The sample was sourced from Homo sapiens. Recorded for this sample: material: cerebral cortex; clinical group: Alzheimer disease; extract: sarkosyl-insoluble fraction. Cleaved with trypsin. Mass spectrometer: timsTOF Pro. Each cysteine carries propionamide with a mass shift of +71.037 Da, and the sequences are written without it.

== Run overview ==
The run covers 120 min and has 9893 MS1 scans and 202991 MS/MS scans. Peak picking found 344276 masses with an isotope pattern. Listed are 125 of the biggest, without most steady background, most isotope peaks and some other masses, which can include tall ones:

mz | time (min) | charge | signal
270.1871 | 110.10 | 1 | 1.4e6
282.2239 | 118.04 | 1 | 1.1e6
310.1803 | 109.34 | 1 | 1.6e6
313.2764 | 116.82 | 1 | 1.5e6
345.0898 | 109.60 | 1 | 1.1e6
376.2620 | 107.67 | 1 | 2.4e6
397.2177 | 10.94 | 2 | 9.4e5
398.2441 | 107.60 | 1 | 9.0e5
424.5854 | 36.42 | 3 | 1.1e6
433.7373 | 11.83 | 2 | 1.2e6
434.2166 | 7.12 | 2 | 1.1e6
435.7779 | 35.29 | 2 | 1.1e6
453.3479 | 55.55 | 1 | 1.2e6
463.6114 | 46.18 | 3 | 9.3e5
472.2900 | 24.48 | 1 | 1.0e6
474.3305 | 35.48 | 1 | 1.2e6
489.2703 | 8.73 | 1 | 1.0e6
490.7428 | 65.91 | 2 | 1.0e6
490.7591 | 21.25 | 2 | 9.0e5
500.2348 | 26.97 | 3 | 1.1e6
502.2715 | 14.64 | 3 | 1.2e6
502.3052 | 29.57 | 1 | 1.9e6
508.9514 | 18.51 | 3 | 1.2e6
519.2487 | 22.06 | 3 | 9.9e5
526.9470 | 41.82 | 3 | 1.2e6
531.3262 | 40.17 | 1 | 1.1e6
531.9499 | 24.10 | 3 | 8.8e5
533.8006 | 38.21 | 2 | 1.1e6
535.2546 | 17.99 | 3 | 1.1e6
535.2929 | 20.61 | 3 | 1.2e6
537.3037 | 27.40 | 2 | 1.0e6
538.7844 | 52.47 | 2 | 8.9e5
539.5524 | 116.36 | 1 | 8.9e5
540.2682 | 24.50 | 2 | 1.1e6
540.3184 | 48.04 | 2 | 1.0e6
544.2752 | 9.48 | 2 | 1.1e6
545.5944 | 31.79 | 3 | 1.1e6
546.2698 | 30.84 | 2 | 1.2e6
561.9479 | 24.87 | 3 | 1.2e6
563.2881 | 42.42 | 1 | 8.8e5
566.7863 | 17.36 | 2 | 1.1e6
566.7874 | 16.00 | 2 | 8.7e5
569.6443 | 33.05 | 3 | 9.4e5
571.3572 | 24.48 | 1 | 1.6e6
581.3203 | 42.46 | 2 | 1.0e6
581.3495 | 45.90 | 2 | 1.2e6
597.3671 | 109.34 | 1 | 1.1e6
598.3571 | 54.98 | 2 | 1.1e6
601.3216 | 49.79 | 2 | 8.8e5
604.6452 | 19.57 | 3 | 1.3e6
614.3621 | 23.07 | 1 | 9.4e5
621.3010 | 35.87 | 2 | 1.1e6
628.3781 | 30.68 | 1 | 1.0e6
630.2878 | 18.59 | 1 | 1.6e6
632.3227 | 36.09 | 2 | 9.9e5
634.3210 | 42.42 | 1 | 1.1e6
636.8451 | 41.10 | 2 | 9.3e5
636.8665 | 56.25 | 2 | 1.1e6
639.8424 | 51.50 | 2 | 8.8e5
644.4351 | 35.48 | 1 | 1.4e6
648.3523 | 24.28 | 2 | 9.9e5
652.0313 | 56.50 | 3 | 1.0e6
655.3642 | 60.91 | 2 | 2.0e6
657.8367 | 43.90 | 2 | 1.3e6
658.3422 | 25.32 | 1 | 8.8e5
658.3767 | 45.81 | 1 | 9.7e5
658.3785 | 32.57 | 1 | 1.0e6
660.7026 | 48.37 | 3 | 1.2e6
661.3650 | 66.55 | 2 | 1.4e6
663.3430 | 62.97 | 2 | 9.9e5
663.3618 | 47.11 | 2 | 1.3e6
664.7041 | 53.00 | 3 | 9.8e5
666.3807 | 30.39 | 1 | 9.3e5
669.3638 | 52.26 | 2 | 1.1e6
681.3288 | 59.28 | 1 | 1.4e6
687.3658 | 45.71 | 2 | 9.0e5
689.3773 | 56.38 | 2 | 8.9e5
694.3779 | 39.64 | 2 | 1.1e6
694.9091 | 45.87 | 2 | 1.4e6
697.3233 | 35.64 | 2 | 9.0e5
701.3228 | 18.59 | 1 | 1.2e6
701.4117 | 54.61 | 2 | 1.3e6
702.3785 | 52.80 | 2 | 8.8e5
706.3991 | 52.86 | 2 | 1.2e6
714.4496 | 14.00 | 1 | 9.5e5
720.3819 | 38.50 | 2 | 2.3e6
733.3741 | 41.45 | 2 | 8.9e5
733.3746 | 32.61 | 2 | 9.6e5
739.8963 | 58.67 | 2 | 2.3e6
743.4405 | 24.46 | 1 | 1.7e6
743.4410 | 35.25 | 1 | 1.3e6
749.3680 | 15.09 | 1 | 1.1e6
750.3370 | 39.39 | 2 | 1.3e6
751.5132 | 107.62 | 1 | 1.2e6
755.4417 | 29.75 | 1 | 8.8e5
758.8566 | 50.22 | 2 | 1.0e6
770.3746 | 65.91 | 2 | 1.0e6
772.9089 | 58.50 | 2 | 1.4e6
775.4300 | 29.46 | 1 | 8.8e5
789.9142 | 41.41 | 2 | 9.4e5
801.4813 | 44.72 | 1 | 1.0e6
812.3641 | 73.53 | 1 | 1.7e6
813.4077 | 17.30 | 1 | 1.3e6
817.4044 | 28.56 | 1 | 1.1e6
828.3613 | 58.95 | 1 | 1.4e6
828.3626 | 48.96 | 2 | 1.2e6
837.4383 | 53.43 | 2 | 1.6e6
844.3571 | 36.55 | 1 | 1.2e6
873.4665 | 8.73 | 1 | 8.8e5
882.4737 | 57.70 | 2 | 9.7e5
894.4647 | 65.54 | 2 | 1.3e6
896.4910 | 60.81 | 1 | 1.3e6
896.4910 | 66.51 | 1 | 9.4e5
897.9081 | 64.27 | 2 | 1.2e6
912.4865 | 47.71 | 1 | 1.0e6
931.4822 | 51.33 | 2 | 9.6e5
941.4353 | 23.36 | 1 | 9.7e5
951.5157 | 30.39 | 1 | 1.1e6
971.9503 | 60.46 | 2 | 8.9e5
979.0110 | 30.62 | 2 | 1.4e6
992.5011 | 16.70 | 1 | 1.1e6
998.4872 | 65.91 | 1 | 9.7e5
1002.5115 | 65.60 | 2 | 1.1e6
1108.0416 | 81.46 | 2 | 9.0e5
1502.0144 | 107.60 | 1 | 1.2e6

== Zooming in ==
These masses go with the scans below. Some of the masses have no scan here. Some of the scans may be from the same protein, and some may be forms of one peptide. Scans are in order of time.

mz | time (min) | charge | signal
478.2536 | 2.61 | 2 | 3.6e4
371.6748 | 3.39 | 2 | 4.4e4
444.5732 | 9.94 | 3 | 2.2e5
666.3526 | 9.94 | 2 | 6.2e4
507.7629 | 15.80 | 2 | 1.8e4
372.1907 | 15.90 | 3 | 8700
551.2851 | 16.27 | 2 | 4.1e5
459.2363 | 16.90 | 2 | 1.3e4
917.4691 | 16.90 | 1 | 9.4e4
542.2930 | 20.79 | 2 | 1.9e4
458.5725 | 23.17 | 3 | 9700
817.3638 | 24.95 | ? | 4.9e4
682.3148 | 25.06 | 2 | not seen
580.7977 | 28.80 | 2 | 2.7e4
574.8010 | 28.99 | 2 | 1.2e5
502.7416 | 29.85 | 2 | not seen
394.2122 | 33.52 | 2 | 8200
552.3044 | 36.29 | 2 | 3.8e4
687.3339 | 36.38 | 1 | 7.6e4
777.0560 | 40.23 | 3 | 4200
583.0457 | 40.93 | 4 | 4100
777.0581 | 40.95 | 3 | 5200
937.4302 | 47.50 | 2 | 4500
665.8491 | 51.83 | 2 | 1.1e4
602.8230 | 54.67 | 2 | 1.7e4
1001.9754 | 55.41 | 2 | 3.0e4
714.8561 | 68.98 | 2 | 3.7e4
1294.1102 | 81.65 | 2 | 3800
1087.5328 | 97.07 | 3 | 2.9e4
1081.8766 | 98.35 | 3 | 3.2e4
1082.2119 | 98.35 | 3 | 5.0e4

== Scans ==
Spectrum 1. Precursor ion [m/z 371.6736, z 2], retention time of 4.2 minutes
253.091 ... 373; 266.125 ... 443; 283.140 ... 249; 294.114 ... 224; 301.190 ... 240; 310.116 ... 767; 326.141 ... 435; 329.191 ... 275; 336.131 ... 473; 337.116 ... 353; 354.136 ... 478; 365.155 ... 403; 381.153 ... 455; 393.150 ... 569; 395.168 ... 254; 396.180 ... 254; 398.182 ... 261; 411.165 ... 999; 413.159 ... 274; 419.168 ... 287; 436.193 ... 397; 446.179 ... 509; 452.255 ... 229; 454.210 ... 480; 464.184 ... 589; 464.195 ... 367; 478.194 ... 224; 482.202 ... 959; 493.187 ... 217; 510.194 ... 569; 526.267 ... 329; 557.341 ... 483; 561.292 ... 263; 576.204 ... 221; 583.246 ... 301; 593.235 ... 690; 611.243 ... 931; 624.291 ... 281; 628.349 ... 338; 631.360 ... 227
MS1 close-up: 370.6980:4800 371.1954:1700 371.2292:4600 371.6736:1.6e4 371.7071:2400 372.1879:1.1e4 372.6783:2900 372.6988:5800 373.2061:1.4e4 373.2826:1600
Peptide call: TDHGAEI
Assignment confidence: very likely, 95%
From: Microtubule-associated protein tau (MAPT, P10636)
Peaks accounted for: 266.13 (internal HGA), 310.12 (internal DHG), 326.14 (a3+), 336.13 (b3-H2O+), 354.14 (b3+), 381.15 (internal DHGA), 393.15 (b4-H2O+), 395.17 (internal HGAE), 411.17 (b4+), 454.21 (a5+), 464.18 (b5-H2O+), 482.20 (b5+), 526.27 (y5+), 583.25 (a6+), 593.24 (b6-H2O+), 611.24 (b6+)

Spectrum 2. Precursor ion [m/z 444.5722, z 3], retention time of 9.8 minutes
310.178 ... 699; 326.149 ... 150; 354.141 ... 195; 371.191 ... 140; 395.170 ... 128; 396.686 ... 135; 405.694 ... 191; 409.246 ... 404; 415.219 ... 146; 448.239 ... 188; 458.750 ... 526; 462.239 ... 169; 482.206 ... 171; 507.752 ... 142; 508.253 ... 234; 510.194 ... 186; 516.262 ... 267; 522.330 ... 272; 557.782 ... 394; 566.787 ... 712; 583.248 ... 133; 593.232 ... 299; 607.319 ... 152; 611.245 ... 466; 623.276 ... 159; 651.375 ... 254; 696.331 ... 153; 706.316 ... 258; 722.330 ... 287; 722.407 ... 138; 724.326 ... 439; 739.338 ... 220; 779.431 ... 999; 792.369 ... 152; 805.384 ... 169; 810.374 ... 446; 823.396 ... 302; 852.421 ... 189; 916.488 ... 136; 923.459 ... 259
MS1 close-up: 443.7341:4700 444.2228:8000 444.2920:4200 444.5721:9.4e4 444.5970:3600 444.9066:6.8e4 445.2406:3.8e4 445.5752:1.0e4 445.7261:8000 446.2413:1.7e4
Peptide call: AKTDHGAEIVYK
Assignment confidence: near certain, 99%
From: Microtubule-associated protein tau (MAPT, P10636)
Peaks accounted for: 310.18 (y2+), 354.14 (internal TDH), 371.19 (internal GAEI), 395.17 (internal HGAE), 396.69 (b8-H2O++), 405.69 (b8++), 409.25 (y3+), 458.75 (y8++), 462.24 (b9++), 507.75 (y9-NH3++), 516.26 (y9++), 522.33 (y4+), 557.78 (y10-H2O++), 566.79 (y10++), 651.38 (y5+), 722.41 (y6+), 779.43 (y7+), 792.37 (b8-H2O+), 810.37 (b8+), 916.49 (y8+), 923.46 (b9+)

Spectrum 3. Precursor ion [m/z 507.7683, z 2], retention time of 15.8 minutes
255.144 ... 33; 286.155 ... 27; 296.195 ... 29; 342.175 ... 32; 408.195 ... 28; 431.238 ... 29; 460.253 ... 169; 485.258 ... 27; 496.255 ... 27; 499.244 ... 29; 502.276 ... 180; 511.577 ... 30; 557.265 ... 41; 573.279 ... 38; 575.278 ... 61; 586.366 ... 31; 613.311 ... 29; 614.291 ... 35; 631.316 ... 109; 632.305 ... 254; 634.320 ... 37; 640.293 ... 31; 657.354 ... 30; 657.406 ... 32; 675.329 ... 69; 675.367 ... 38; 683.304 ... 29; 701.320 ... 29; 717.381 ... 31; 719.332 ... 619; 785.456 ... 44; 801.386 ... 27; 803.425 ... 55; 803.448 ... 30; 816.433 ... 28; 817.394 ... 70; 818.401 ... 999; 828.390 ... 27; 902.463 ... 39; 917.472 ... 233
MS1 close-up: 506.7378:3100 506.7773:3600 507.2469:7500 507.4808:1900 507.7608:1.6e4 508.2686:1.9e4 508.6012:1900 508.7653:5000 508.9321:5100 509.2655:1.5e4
Peptide call: PVVSGDTSPR
Assignment confidence: near certain, 99%
From: Microtubule-associated protein tau (MAPT, P10636)
Peaks accounted for: 255.14 (y2-NH3+), 296.20 (b3+), 342.18 (y3-NH3+), 460.25 (y4+), 557.27 (y5-H2O+), 575.28 (y5+), 614.29 (y6-H2O+), 632.31 (y6+), 701.32 (y7-H2O+), 719.33 (y7+), 818.40 (y8+), 917.47 (y9+)

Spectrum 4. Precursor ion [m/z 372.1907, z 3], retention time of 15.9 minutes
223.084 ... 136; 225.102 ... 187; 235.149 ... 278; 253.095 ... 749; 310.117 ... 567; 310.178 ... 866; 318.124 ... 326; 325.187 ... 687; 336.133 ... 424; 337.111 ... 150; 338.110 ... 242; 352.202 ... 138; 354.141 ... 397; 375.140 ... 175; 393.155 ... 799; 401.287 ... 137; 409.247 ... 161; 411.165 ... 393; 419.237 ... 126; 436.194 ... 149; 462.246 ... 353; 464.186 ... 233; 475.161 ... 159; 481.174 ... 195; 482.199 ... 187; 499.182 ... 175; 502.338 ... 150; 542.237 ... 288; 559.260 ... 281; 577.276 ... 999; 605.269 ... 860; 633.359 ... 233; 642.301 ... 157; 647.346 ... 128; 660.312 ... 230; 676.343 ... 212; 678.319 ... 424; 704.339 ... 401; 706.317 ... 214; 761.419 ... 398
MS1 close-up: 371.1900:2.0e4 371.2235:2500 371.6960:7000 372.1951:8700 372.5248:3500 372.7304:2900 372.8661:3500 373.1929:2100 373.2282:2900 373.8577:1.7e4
Relative to scan 2, this peptide measures about 217.14 Da lighter. Shared peaks include scan 2's y2+ and y3+. Shifted by that mass: scan 2's b9+ to 706.32 (b7+ here).
Peptide call: TDHGAE[Dehydrated]IVYK
Assignment confidence: very likely, 85%
From: Microtubule-associated protein tau (MAPT, P10636)
Peaks accounted for: 310.12 (internal DHG), 310.18 (y2+), 336.13 (b3-H2O+), 354.14 (b3+), 393.16 (b4-H2O+), 409.25 (y3+), 411.17 (b4+), 464.19 (b5-H2O+), 482.20 (b5+), 633.36 (y5+), 678.32 (a7+), 706.32 (b7+), 761.42 (y7+)

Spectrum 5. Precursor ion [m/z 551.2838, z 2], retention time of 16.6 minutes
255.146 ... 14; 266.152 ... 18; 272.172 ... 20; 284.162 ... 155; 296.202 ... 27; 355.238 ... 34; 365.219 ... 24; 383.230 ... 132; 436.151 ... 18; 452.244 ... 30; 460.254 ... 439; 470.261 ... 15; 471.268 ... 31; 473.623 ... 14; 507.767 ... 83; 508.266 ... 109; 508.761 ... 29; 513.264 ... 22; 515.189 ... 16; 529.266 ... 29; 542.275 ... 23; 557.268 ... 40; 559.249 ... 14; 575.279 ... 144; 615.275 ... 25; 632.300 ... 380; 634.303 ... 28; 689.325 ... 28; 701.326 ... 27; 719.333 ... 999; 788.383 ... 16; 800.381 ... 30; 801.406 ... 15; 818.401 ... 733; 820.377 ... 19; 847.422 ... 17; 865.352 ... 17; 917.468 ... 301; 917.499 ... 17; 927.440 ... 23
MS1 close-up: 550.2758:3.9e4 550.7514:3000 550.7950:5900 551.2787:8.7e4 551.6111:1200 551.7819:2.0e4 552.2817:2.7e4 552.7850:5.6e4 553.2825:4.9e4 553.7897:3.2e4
Relative to scan 3, this peptide measures about 87.03 Da heavier. Recurring here: that scan's y4+, y5+, y6+, y7+, y8+ and y9+. Shifted by that mass: that scan's b3+ to 383.23 (b4+ here).
Peptide call: SPVVSGDTSPR
Assignment confidence: near certain, 99%
From: Microtubule-associated protein tau (MAPT, P10636)
Peaks accounted for: 255.15 (y2-NH3+), 266.15 (b3-H2O+), 272.17 (y2+), 284.16 (b3+), 365.22 (b4-H2O+), 383.23 (b4+), 460.25 (y4+), 470.26 (b5+), 507.77 (y10++), 542.28 (p-H2O++), 557.27 (y5-H2O+), 575.28 (y5+), 615.28 (y6-NH3+), 632.30 (y6+), 701.33 (y7-H2O+), 719.33 (y7+), 818.40 (y8+), 917.47 (y9+), 927.44 (b10+)

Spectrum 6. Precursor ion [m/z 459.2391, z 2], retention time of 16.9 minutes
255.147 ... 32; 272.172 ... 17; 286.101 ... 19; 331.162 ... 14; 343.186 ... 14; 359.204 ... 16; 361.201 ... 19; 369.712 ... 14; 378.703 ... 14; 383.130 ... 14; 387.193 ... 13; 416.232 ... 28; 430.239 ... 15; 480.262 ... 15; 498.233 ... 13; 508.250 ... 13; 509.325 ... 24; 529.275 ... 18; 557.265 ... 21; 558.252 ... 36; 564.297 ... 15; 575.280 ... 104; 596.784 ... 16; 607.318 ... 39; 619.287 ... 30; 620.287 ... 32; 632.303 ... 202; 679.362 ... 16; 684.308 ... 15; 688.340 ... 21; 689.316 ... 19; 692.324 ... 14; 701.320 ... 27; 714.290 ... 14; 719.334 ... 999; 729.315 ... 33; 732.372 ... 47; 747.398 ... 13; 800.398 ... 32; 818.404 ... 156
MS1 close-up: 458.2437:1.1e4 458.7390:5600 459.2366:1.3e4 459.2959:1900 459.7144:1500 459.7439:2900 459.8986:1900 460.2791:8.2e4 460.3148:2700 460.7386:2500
Against scan 3, this peptide measures about 97.06 Da lighter. Recurring here: that scan's y5+, y6+, y7+ and y8+.
Peptide call: VVSGDTSPR
Assignment confidence: near certain, 99%
From: Microtubule-associated protein tau (MAPT, P10636)
Peaks accounted for: 255.15 (y2-NH3+), 272.17 (y2+), 359.20 (y3+), 557.27 (y5-H2O+), 558.25 (y5-NH3+), 575.28 (y5+), 632.30 (y6+), 701.32 (y7-H2O+), 719.33 (y7+), 800.40 (y8-H2O+), 818.40 (y8+)

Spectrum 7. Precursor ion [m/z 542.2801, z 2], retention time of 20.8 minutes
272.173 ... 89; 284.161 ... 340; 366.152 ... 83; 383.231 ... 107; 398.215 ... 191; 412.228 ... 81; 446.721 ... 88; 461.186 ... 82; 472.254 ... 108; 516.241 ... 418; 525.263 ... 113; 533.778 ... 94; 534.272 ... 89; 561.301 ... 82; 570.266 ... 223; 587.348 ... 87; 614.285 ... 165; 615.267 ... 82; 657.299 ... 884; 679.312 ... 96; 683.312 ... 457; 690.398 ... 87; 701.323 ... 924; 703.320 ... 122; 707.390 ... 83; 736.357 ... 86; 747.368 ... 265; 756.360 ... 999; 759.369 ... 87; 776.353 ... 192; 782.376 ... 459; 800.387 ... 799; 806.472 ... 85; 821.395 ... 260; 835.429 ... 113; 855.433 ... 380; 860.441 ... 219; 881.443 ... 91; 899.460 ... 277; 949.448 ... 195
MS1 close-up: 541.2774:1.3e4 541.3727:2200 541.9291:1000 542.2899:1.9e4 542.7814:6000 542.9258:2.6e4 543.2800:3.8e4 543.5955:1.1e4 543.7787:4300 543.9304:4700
Peptide call: SPVVSGDT[Dehydrated]SPR
Assignment confidence: toss-up, 40%
Runners-up: SPVVSGDTS[Dehydrated]PR (long shot, 25%); SPVVSGD[Dehydrated]TSPR (long shot, 25%)
From: Microtubule-associated protein tau (MAPT, P10636)
Peaks accounted for, assuming the first: 272.17 (y2+), 284.16 (b3+), 383.23 (b4+), 614.29 (y6+), 683.31 (y7-H2O+), 701.32 (y7+), 782.38 (y8-H2O+), 800.39 (y8+), 881.44 (y9-H2O+), 899.46 (y9+)

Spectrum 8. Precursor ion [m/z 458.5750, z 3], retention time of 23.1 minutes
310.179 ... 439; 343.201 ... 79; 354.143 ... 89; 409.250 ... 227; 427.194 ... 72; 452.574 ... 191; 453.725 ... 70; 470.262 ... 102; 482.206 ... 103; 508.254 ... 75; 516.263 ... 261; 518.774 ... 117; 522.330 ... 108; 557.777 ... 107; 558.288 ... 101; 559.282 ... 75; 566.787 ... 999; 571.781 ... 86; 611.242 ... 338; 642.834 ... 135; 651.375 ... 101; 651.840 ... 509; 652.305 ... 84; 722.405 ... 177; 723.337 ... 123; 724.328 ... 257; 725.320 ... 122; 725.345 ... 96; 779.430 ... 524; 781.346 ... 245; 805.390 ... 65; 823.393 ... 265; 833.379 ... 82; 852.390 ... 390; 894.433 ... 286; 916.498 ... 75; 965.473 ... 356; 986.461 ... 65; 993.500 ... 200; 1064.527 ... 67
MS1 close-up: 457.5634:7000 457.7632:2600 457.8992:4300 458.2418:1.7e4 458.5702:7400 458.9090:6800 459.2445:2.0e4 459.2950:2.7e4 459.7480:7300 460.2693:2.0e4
Relative to scan 2, this peptide measures about 42.01 Da heavier. The peaks in common include scan 2's y3+, y4+, y5+, y6+, y7+, y8+, y9++ and y10++. Shifted by that mass: scan 2's b8+ to 852.39, b9+ to 965.47.
Peptide call: AK[Acetyl]TDHGAEIVYK
Assignment confidence: very likely, 90%
From: Microtubule-associated protein tau (MAPT, P10636)
Peaks accounted for: 310.18 (y2+), 343.20 (b3+), 354.14 (internal TDH), 409.25 (y3+), 452.57 (p-H2O+++), 516.26 (y9++), 522.33 (y4+), 557.78 (y10-H2O++), 566.79 (y10++), 642.83 (y11-H2O++), 651.38 (y5+), 651.84 (y11++), 652.31 (b6+), 722.41 (y6+), 723.34 (b7+), 779.43 (y7+), 852.39 (b8+), 916.50 (y8+), 965.47 (b9+), 1064.53 (b10+)

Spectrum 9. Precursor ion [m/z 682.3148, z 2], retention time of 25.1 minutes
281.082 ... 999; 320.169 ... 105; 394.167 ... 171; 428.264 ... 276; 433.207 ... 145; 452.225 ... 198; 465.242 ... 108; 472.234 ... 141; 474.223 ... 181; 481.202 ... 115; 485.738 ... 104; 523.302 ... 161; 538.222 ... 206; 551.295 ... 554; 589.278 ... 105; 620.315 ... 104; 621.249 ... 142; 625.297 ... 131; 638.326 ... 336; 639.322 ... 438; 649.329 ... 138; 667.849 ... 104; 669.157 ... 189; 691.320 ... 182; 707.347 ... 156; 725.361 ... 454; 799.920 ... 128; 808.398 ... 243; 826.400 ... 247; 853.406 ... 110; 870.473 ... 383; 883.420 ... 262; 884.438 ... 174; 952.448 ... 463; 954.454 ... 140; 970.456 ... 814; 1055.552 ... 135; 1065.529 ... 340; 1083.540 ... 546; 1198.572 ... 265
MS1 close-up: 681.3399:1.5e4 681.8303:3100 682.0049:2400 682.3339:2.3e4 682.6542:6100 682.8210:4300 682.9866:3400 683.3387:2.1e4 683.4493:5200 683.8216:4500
Peptide call: HLSNVSSTGSIDM[Oxidation]
Assignment confidence: near certain, 99%
From: Microtubule-associated protein tau (MAPT, P10636)
Peaks accounted for: 281.08 (y2+), 320.17 (b3-H2O+), 394.17 (y3+), 433.21 (b9-H2O++), 452.23 (b4+), 474.22 (y5-CH4SO+), 481.20 (y4+), 485.74 (b10++), 523.30 (a5+), 538.22 (y5+), 551.30 (b5+), 620.32 (b6-H2O+), 621.25 (y6-H2O+), 638.33 (b6+), 707.35 (b7-H2O+), 725.36 (b7+), 808.40 (b8-H2O+), 826.40 (b8+), 883.42 (b9+), 952.45 (b10-H2O+), 970.46 (b10+), 1055.55 (a11+), 1065.53 (b11-H2O+), 1083.54 (b11+), 1198.57 (b12+)

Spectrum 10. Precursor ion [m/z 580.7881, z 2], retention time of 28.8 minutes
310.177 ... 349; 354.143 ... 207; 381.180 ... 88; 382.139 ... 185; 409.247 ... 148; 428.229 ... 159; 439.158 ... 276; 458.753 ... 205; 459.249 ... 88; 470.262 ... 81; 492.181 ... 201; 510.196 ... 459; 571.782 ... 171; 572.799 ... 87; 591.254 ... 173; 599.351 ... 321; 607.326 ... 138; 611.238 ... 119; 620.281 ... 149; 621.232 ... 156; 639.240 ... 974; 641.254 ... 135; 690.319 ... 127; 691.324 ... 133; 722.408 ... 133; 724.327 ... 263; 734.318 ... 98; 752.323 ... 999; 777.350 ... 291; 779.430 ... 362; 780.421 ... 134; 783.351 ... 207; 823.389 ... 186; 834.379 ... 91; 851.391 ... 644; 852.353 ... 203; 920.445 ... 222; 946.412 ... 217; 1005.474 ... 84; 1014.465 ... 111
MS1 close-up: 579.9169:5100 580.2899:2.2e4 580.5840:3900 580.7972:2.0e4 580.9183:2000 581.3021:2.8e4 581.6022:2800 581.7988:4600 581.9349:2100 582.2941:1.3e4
Against scan 4, this peptide measures about 46.01 Da heavier. Shared peaks include that scan's y2+ and y3+. Moved by the same mass: that scan's b7+ to 752.32.
Peptide call: [Formyl]-TDHGAEIVYK
Assignment confidence: very likely, 85%
From: Microtubule-associated protein tau (MAPT, P10636)
Peaks accounted for: 310.18 (y2+), 354.14 (a3+), 382.14 (b3+), 409.25 (y3+), 439.16 (b4+), 458.75 (y8++), 492.18 (b5-H2O+), 510.20 (b5+), 571.78 (p-H2O++), 621.23 (b6-H2O+), 639.24 (b6+), 722.41 (y6+), 724.33 (a7+), 734.32 (b7-H2O+), 752.32 (b7+), 779.43 (y7+), 851.39 (b8+), 1014.47 (b9+)

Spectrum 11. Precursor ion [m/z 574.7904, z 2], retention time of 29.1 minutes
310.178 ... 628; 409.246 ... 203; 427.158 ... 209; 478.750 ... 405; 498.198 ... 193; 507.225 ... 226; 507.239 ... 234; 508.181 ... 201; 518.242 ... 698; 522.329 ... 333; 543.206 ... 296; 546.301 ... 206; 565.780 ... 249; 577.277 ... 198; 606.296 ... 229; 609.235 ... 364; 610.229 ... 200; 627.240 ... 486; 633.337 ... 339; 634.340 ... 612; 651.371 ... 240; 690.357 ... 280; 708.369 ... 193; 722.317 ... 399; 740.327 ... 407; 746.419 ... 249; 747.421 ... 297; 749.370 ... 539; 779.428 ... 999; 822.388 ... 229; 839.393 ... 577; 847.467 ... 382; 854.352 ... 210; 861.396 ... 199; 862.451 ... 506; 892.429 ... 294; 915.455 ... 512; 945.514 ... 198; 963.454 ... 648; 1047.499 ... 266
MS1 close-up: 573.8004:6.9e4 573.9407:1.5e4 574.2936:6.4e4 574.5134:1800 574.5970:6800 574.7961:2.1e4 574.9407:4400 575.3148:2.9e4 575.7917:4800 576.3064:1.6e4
Relative to scan 10, the neutral mass is about 12.00 Da lighter. The peaks in common include that scan's y2+, y3+ and y7+. Moved by the same mass: that scan's b4+ to 427.16, b5+ to 498.20, b6+ to 627.24, b7+ to 740.33, b8+ to 839.39.
Peptide call: TDH[Oxidation]GAEIVYK
Assignment confidence: likely, 75%
From: Microtubule-associated protein tau (MAPT, P10636), if the peptide is right
Peaks accounted for: 310.18 (y2+), 409.25 (y3+), 427.16 (b4+), 498.20 (b5+), 522.33 (y4+), 565.78 (p-H2O++), 609.24 (b6-H2O+), 627.24 (b6+), 634.34 (y5-NH3+), 651.37 (y5+), 722.32 (b7-H2O+), 740.33 (b7+), 779.43 (y7+), 839.39 (b8+), 915.46 (y8-NH3+), 1047.50 (y9+)

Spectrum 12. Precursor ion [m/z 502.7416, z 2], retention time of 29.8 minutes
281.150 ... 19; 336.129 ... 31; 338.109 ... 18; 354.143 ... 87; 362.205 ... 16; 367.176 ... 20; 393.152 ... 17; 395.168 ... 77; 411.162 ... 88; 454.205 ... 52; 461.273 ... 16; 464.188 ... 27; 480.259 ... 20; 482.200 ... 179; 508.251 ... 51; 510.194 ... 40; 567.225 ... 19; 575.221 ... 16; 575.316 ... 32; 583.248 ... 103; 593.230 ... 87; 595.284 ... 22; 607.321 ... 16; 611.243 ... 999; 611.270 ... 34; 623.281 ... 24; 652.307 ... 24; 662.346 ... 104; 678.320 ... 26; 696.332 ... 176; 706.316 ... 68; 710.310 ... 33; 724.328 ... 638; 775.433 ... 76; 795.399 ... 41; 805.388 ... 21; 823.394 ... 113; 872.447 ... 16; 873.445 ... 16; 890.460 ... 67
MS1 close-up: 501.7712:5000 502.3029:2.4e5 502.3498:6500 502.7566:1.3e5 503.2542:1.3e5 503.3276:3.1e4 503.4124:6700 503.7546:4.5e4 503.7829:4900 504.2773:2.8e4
Relative to scan 1, the neutral mass is about 262.14 Da heavier. Recurring here: scan 1's b3+, b4+, b5+ and b6+.
Peptide call: TDHGAEIVY
Assignment confidence: near certain, 99%
From: Microtubule-associated protein tau (MAPT, P10636)
Peaks accounted for: 281.15 (y2+), 336.13 (b3-H2O+), 354.14 (b3+), 393.15 (b4-H2O+), 395.17 (internal HGAE), 411.16 (b4+), 454.21 (a5+), 464.19 (b5-H2O+), 482.20 (b5+), 583.25 (a6+), 593.23 (b6-H2O+), 611.24 (b6+), 696.33 (a7+), 706.32 (b7-H2O+), 724.33 (b7+), 795.40 (a8+), 805.39 (b8-H2O+), 823.39 (b8+)

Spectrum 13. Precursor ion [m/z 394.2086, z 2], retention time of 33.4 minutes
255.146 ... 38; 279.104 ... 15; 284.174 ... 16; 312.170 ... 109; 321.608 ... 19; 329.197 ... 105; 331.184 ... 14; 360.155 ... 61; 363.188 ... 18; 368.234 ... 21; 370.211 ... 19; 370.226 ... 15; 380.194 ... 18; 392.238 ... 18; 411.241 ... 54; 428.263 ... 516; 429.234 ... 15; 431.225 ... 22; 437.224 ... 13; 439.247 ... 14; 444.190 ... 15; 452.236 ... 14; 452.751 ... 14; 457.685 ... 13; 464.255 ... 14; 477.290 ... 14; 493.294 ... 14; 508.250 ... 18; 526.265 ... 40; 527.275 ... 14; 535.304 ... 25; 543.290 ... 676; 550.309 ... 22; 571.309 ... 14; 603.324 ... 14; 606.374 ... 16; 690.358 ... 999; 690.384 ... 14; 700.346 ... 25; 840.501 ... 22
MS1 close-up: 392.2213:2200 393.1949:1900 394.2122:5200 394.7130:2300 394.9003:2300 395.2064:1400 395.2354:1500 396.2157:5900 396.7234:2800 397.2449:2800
Peptide call: PFDVGPR
Assignment confidence: near certain, 98%
From: Mitogen-activated protein kinase 3 (MAPK3, P27361)
Peaks accounted for: 255.15 (y2-NH3+), 312.17 (y3-NH3+), 329.20 (y3+), 360.16 (b3+), 411.24 (y4-NH3+), 428.26 (y4+), 526.27 (y5-NH3+), 543.29 (y5+), 690.36 (y6+)

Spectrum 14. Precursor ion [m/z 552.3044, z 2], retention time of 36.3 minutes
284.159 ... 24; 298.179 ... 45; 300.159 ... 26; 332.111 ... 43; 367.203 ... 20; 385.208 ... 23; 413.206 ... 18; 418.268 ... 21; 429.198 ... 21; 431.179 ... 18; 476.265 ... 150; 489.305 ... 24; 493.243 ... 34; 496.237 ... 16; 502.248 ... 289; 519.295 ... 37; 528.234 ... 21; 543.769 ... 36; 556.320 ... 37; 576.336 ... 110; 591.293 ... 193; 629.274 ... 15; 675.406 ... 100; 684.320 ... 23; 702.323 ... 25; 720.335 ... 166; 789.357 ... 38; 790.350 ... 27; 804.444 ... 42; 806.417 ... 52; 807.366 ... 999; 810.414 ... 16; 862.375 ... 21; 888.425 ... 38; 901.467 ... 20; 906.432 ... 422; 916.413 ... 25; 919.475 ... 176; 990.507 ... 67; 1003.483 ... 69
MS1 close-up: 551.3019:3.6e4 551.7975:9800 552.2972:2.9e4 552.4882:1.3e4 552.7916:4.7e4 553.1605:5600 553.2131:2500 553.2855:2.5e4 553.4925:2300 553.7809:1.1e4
Peptide call: LADEVSASLAK
Assignment confidence: near certain, 99%
From: Microtubule-associated protein tau (MAPT, P10636)
Peaks accounted for: 300.16 (b3+), 418.27 (y4+), 429.20 (b4+), 489.31 (y5+), 576.34 (y6+), 675.41 (y7+), 804.44 (y8+), 901.47 (y9-H2O+), 919.48 (y9+), 990.51 (y10+)

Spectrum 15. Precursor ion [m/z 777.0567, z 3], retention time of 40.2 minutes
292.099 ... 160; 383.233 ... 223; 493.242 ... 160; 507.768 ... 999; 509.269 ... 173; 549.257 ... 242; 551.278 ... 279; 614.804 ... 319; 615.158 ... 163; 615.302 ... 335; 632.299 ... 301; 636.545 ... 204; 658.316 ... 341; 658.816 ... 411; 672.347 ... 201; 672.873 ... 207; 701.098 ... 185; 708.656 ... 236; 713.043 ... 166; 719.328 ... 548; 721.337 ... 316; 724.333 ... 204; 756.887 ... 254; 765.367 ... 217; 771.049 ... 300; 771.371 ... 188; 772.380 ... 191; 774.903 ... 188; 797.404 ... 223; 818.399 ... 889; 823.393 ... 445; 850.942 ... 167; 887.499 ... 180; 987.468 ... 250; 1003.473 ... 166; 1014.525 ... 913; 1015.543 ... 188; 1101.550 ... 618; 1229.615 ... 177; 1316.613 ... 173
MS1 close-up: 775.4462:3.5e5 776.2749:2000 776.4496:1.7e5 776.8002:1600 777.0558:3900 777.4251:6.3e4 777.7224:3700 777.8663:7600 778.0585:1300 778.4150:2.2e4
Peptide call: TDHGAEIVYK[GG]SPVVSGDTSPR
Assignment confidence: toss-up, 40%
From: Microtubule-associated protein tau (MAPT, P10636), if the peptide is right
Peaks accounted for: 493.24 (internal YK[GG]S), 507.77 (y10++), 551.28 (y11++), 614.80 (b10++), 615.30 (b10++ 13C), 632.30 (y6+), 658.32 (b11++), 658.82 (b11++ 13C), 672.35 (y12++), 719.33 (y7+), 724.33 (b7+), 771.05 (p-H2O+++), 771.37 (p-NH3+++), 797.40 (b14-NH3++), 818.40 (y8+), 823.39 (b8+), 850.94 (y15-H2O++), 1014.53 (y10+), 1101.55 (y11+)

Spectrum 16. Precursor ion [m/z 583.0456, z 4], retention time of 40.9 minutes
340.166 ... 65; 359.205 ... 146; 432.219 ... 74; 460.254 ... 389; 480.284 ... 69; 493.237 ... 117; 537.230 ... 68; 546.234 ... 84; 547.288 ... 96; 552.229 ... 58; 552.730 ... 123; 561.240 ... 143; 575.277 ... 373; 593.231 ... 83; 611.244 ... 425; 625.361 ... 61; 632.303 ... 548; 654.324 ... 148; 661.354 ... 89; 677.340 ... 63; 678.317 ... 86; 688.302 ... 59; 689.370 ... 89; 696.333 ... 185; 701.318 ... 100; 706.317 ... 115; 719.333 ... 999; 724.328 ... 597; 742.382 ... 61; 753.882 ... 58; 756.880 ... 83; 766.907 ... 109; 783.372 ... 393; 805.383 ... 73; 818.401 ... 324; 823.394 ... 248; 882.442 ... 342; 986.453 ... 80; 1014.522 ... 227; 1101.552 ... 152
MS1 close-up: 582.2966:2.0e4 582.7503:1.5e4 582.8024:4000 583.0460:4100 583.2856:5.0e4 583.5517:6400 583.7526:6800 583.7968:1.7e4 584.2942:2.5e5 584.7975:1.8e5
Relative to scan 5, the neutral mass is about 1227.60 Da heavier. Recurring here: that scan's y4+, y5+, y6+, y7+ and y8+.
Peptide call: TDHGAEIVYK[GG]SPVVSGDTSPR
Assignment confidence: very likely, 90%
From: Microtubule-associated protein tau (MAPT, P10636)
Peaks accounted for: 359.21 (y3+), 460.25 (y4+), 493.24 (internal YK[GG]S), 575.28 (y5+), 593.23 (b6-H2O+), 611.24 (b6+), 632.30 (y6+), 696.33 (a7+), 701.32 (y7-H2O+), 706.32 (b7-H2O+), 719.33 (y7+), 724.33 (b7+), 753.88 (y13++), 805.38 (b8-H2O+), 818.40 (y8+), 823.39 (b8+), 986.45 (b9+), 1014.52 (y10+), 1101.55 (y11+)

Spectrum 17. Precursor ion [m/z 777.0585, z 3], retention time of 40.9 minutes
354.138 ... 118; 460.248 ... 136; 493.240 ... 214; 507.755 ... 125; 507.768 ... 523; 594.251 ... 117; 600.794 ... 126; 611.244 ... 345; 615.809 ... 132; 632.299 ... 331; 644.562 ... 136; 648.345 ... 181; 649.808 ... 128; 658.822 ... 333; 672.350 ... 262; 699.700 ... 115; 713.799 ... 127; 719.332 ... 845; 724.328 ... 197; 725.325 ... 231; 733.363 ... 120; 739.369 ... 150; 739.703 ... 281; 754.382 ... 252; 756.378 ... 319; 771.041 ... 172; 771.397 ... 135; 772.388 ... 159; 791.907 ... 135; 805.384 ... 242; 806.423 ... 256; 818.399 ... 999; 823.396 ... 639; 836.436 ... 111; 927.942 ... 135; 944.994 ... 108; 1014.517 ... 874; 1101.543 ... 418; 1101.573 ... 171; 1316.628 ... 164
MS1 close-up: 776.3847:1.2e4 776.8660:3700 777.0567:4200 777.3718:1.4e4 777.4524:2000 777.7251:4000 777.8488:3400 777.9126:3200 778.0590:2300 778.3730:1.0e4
The same neutral mass as scan 16, in a different charge state and at about the same time. The peaks in common include that scan's b7+, b8+, y4+, y6+, y7+, y8+, y10+ and y11+.
Peptide call: TDHGAEIVYK[GG]SPVVSGDTSPR
Assignment confidence: very likely, 90%
From: Microtubule-associated protein tau (MAPT, P10636)
Peaks accounted for: 354.14 (b3+), 460.25 (y4+), 493.24 (internal YK[GG]S), 507.77 (y10++), 611.24 (b6+), 632.30 (y6+), 649.81 (b11-NH3++), 672.35 (y12++), 719.33 (y7+), 724.33 (b7+), 756.38 (b13++), 771.04 (p-H2O+++), 805.38 (b8-H2O+), 818.40 (y8+), 823.40 (b8+), 1014.52 (y10+), 1101.54 (y11+)

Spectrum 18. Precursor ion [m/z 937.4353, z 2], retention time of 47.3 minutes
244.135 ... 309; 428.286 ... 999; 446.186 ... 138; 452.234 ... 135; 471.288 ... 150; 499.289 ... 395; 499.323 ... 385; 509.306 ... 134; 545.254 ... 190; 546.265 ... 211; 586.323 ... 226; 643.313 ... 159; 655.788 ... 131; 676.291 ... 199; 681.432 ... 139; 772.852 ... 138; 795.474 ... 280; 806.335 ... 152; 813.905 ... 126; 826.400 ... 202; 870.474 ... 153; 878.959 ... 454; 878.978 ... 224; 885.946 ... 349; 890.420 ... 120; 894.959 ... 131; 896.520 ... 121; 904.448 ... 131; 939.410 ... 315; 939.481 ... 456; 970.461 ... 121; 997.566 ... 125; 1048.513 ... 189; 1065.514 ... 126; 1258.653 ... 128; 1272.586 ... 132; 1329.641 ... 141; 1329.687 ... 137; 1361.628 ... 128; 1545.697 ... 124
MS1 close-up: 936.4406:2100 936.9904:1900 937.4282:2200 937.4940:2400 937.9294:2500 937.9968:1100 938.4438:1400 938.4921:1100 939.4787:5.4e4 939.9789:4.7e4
Peptide call: HLSNVSSTGSIDMVDSPQ
Assignment confidence: likely, 80%
From: Microtubule-associated protein tau (MAPT, P10636), if the peptide is right
Peaks accounted for: 446.19 (y4+), 545.25 (y5+), 676.29 (y6+), 826.40 (b8+), 970.46 (b10+), 1065.51 (b11-H2O+)

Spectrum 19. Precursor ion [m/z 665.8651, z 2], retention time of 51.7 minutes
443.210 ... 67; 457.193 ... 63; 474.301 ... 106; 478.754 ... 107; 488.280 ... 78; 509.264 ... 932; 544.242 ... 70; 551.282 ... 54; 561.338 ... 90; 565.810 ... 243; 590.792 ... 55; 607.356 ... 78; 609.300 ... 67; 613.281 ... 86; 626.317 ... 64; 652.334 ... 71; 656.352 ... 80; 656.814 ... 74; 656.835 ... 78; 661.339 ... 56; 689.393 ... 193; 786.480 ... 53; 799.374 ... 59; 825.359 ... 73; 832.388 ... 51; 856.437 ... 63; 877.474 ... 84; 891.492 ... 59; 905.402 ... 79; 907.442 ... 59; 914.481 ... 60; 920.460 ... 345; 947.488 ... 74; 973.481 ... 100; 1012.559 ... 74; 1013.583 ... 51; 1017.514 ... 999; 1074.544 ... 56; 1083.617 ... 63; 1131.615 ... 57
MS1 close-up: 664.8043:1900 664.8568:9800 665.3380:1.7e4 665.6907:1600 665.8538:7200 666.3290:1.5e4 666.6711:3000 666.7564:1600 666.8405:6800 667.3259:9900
Peptide call: SLLPGCQSVISR
Assignment confidence: near certain, 99%
From: Persulfide dioxygenase ETHE1, mitochondrial (ETHE1, O95571)
Peaks accounted for: 474.30 (y4+), 509.26 (y9++), 561.34 (y5+), 565.81 (y10++), 689.39 (y6+), 920.46 (y8+), 1017.51 (y9+)

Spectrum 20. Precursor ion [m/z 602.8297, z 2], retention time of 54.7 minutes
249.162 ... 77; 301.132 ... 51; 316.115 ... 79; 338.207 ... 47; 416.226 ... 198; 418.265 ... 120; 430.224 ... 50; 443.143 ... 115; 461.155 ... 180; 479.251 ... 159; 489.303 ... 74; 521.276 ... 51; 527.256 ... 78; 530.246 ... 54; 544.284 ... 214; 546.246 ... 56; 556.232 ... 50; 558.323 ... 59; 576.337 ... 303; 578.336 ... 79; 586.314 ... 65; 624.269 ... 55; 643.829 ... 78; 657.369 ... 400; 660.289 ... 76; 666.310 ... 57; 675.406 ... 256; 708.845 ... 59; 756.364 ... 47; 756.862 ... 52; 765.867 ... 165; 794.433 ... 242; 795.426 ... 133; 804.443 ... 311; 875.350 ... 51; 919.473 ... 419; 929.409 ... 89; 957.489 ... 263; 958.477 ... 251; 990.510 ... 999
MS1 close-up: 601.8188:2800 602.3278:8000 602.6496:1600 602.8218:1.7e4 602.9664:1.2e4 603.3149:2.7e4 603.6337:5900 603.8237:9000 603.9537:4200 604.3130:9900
Against scan 14, the neutral mass is about 101.05 Da heavier. The peaks in common include scan 14's y4+, y5+, y6+, y7+, y8+, y9+ and y10+. Shifted by that mass: scan 14's b4+ to 530.25 (b5+ here).
Peptide call: TLADEVSASLAK
Assignment confidence: near certain, 99%
From: Microtubule-associated protein tau (MAPT, P10636)
Peaks accounted for: 316.12 (internal ADE), 338.21 (y7++), 418.27 (y4+), 489.30 (y5+), 530.25 (b5+), 558.32 (y6-H2O+), 576.34 (y6+), 675.41 (y7+), 804.44 (y8+), 919.47 (y9+), 990.51 (y10+)

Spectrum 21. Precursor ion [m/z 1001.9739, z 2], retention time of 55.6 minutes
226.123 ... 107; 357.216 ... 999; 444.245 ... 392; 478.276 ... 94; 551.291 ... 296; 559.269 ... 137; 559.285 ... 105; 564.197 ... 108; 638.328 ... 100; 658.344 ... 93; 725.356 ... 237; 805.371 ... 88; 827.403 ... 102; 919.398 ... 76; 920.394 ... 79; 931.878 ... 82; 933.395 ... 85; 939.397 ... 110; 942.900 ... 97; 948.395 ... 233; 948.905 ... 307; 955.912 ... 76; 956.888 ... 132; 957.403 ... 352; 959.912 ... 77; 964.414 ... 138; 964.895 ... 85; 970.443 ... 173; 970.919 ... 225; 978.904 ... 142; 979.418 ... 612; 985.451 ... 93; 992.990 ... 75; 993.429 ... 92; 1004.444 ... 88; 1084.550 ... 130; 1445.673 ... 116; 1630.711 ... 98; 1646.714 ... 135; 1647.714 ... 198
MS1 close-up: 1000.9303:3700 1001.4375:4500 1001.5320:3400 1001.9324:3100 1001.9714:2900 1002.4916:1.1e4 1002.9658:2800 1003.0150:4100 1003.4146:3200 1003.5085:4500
Relative to scan 9, the neutral mass is about 639.32 Da heavier. The peaks in common include that scan's b5+, b6+, b7+ and b10+. Shifted by that mass: scan 9's y2+ to 920.39 (y8+ here).
Peptide call: HLSNVSSTGSIDM[Oxidation]VDSPQL
Assignment confidence: near certain, 99%
From: Microtubule-associated protein tau (MAPT, P10636)
Peaks accounted for: 357.22 (y3+), 444.25 (y4+), 551.29 (b5+), 559.27 (y5+), 638.33 (b6+), 658.34 (y6+), 725.36 (b7+), 805.37 (y7+), 920.39 (y8+), 970.44 (b10+), 1646.71 (b16+), 1647.71 (b16+ 13C)

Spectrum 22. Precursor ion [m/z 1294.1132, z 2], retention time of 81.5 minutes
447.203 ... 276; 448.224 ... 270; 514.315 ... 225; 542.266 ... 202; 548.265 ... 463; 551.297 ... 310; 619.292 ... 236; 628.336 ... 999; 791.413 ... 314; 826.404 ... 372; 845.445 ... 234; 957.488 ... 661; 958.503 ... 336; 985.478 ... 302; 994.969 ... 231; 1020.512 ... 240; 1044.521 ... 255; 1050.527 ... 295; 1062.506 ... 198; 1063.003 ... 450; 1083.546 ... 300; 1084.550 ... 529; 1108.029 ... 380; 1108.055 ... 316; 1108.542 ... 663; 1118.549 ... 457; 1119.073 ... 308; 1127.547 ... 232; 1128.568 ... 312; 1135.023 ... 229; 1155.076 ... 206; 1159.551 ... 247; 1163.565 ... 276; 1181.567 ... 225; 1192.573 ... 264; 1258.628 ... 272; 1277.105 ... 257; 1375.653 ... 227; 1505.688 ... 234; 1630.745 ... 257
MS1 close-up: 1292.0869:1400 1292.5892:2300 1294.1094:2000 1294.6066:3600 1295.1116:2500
Against scan 9, this peptide measures about 1223.60 Da heavier. Shared peaks include scan 9's b5+, b8+ and b11+.
Peptide call: HLSNVSSTGSIDMVDSPQLATLADE
Assignment confidence: very likely, 90%
From: Microtubule-associated protein tau (MAPT, P10636)
Peaks accounted for: 447.20 (y4+), 548.27 (y5+), 551.30 (b5+), 619.29 (y6+), 826.40 (b8+), 957.49 (y9+), 1044.52 (y10+), 1062.51 (b21-NH3++), 1063.00 (b21-NH3++ 13C), 1083.55 (b11+), 1118.55 (b22-H2O++), 1127.55 (b22++), 1159.55 (y11+), 1181.57 (b12-NH3+), 1258.63 (y12+), 1630.75 (b16+)

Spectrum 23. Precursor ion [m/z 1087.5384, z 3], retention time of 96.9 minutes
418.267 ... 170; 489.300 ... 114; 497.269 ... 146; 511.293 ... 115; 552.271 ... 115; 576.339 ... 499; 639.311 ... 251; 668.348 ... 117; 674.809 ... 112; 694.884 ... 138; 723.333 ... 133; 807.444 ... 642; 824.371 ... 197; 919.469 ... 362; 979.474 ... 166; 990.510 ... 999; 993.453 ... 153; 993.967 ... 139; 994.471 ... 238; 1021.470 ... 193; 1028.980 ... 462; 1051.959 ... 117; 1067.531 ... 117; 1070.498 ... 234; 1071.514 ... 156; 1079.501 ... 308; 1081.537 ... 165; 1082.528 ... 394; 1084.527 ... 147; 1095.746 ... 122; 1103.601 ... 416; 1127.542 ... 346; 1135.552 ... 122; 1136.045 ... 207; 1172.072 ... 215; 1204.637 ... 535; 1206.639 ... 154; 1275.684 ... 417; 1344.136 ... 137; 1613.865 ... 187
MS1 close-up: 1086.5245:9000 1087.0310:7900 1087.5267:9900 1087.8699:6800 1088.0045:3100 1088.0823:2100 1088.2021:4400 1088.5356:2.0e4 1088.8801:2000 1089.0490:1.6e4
Against scan 20, this peptide measures about 2055.95 Da heavier. Recurring here: scan 20's y4+, y5+, y6+, y9+ and y10+.
Peptide call: HLSN[Deamidated]VSSTGSIDM[Oxidation]VDSPQLATLADEVSASLAK
Assignment confidence: likely, 80%
From: Microtubule-associated protein tau (MAPT, P10636), if the peptide is right
Peaks accounted for: 418.27 (y4+), 489.30 (y5+), 552.27 (b5+), 576.34 (y6+), 639.31 (b6+), 694.88 (y14++), 723.33 (b14++), 807.44 (y16++), 824.37 (b16++), 919.47 (y9+), 990.51 (y10+), 993.45 (b19++), 1028.98 (b20++), 1070.50 (b21-H2O++), 1079.50 (b21++), 1081.54 (p-H2O+++), 1084.53 (b11+), 1103.60 (y11+), 1127.54 (b22-NH3++), 1136.05 (b22++), 1204.64 (y12+), 1275.68 (y13+), 1613.87 (y16+)

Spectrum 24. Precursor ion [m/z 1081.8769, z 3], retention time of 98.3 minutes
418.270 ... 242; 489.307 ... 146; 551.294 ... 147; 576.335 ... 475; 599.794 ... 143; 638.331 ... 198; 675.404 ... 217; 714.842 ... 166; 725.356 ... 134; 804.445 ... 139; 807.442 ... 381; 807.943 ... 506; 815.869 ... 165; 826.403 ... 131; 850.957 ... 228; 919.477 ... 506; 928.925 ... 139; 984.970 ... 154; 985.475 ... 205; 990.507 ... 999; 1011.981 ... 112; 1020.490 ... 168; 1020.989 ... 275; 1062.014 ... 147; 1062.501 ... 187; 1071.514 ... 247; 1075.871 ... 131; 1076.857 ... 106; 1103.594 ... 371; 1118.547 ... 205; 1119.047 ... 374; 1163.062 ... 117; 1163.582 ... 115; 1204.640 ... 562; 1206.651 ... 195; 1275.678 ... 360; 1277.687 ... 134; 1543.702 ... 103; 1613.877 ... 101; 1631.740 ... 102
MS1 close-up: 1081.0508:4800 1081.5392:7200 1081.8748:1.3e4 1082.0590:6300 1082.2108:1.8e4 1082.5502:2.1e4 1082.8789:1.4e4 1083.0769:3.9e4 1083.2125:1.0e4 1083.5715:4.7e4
Against scan 22, this peptide measures about 656.40 Da heavier. Shared peaks include that scan's b5+ and b8+. Moved by the same mass: scan 22's y4+ to 1103.59 (y11+ here), y5+ to 1204.64 (y12+ here), y6+ to 1275.68 (y13+ here), y9+ to 1613.88 (y16+ here).
Peptide call: HLSNVSSTGSIDMVDSPQLATLADEVSASLAK
Assignment confidence: near certain, 99%
From: Microtubule-associated protein tau (MAPT, P10636)
Peaks accounted for: 418.27 (y4+), 489.31 (y5+), 551.29 (b5+), 576.34 (y6+), 599.79 (b12++), 638.33 (b6+), 675.40 (y7+), 714.84 (b14++), 725.36 (b7+), 804.45 (y8+), 807.44 (y16++), 807.94 (y16++ 13C), 815.87 (b16++), 826.40 (b8+), 850.96 (y17++), 919.48 (y9+), 984.97 (b19++), 985.48 (b19++ 13C), 990.51 (y10+), 1011.98 (b20-NH3++), 1020.49 (b20++), 1020.99 (b20++ 13C), 1062.01 (b21-H2O++), 1062.50 (b21-NH3++), 1075.87 (p-H2O+++), 1103.59 (y11+), 1118.55 (b22-H2O++), 1119.05 (b22-NH3++), 1163.06 (b23++), 1204.64 (y12+), 1275.68 (y13+), 1543.70 (b15+), 1613.88 (y16+)

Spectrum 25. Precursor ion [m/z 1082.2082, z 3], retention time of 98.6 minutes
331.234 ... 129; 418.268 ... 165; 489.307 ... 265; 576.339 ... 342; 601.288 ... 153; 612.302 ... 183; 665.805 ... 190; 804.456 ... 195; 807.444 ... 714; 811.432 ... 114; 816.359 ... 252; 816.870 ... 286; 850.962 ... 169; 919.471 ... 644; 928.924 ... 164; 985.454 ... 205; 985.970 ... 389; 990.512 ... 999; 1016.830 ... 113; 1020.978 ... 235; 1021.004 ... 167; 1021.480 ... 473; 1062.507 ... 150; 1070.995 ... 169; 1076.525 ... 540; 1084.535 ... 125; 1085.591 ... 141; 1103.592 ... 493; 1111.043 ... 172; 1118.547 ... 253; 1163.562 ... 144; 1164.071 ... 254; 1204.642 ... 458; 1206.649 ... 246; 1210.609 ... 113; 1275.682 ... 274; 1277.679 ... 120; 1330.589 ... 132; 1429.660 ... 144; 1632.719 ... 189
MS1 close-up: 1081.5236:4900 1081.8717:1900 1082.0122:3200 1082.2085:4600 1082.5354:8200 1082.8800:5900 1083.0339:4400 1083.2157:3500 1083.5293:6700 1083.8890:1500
Against scan 24, this peptide measures about 0.99 Da heavier. Shared peaks include that scan's y8+, y9+, y10+, y11+, y12+, y13+, y16++ and y17++. Shifted by that mass, divided by the ion's charge: scan 24's b16++ to 816.36, b19++ to 985.45, b20++ to 1020.98, b23++ to 1163.56.
Peptide call: HLSN[Deamidated]VSSTGSIDMVDSPQLATLADEVSASLAK
Assignment confidence: likely, 80%
From: Microtubule-associated protein tau (MAPT, P10636), if the peptide is right
Peaks accounted for: 331.23 (y3+), 418.27 (y4+), 489.31 (y5+), 576.34 (y6+), 665.81 (b13++), 804.46 (y8+), 807.44 (y16++), 816.36 (b16++), 850.96 (y17++), 919.47 (y9+), 928.92 (b18++), 985.45 (b19++), 990.51 (y10+), 1020.98 (b20++), 1021.48 (b20++ 13C), 1062.51 (b21-H2O++), 1076.53 (p-NH3+++), 1084.54 (b11+), 1085.59 (y11-H2O+), 1103.59 (y11+), 1163.56 (b23++), 1164.07 (b23++ 13C), 1204.64 (y12+), 1275.68 (y13+), 1330.59 (b13+), 1429.66 (b14+)

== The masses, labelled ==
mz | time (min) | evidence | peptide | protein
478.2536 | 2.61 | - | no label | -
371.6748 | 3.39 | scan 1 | TDHGAEI | MAPT
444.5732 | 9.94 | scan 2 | AKTDHGAEIVYK | MAPT
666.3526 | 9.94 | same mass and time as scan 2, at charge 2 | AKTDHGAEIVYK | MAPT
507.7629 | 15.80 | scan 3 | PVVSGDTSPR | MAPT
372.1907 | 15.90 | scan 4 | TDHGAE[Dehydrated]IVYK | MAPT
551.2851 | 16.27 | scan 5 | SPVVSGDTSPR | MAPT
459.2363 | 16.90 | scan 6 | VVSGDTSPR | MAPT
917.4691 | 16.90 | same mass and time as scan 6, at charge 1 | VVSGDTSPR | MAPT
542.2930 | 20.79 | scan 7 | SPVVSGDT[Dehydrated]SPR (site uncertain) | MAPT
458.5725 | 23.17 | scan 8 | AK[Acetyl]TDHGAEIVYK | MAPT
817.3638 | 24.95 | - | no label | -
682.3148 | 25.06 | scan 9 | HLSNVSSTGSIDM[Oxidation] | MAPT
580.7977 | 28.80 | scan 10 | [Formyl]-TDHGAEIVYK | MAPT
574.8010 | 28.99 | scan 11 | TDH[Oxidation]GAEIVYK (uncertain) | MAPT, if the peptide is right
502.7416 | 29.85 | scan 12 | TDHGAEIVY | MAPT
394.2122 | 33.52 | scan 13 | PFDVGPR | MAPK3
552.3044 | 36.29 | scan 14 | LADEVSASLAK | MAPT
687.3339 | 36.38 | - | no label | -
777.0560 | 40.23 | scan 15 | TDHGAEIVYK[GG]SPVVSGDTSPR (only a guess) | MAPT, if the peptide is right
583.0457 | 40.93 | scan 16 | TDHGAEIVYK[GG]SPVVSGDTSPR | MAPT
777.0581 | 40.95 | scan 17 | TDHGAEIVYK[GG]SPVVSGDTSPR | MAPT
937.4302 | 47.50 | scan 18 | HLSNVSSTGSIDMVDSPQ (uncertain) | MAPT, if the peptide is right
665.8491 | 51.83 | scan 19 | SLLPGCQSVISR | ETHE1
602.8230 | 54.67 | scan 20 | TLADEVSASLAK | MAPT
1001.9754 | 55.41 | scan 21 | HLSNVSSTGSIDM[Oxidation]VDSPQL | MAPT
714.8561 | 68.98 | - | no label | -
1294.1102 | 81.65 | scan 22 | HLSNVSSTGSIDMVDSPQLATLADE | MAPT
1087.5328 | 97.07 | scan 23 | HLSN[Deamidated]VSSTGSIDM[Oxidation]VDSPQLATLADEVSASLAK (uncertain) | MAPT, if the peptide is right
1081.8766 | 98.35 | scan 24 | HLSNVSSTGSIDMVDSPQLATLADEVSASLAK | MAPT
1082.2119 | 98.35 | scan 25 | HLSN[Deamidated]VSSTGSIDMVDSPQLATLADEVSASLAK (uncertain) | MAPT, if the peptide is right

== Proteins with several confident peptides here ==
- Scans 1, 2, 3, 4, 5, 6, 7, 8, 9, 10, 12, 14, 16, 17, 20, 21, 22 and 24: 14 peptides of Microtubule-associated protein tau (MAPT, P10636). These scans cover residues 701-755 of its 758 residues. Scans 11, 15, 18, 23 and 25 may belong here too.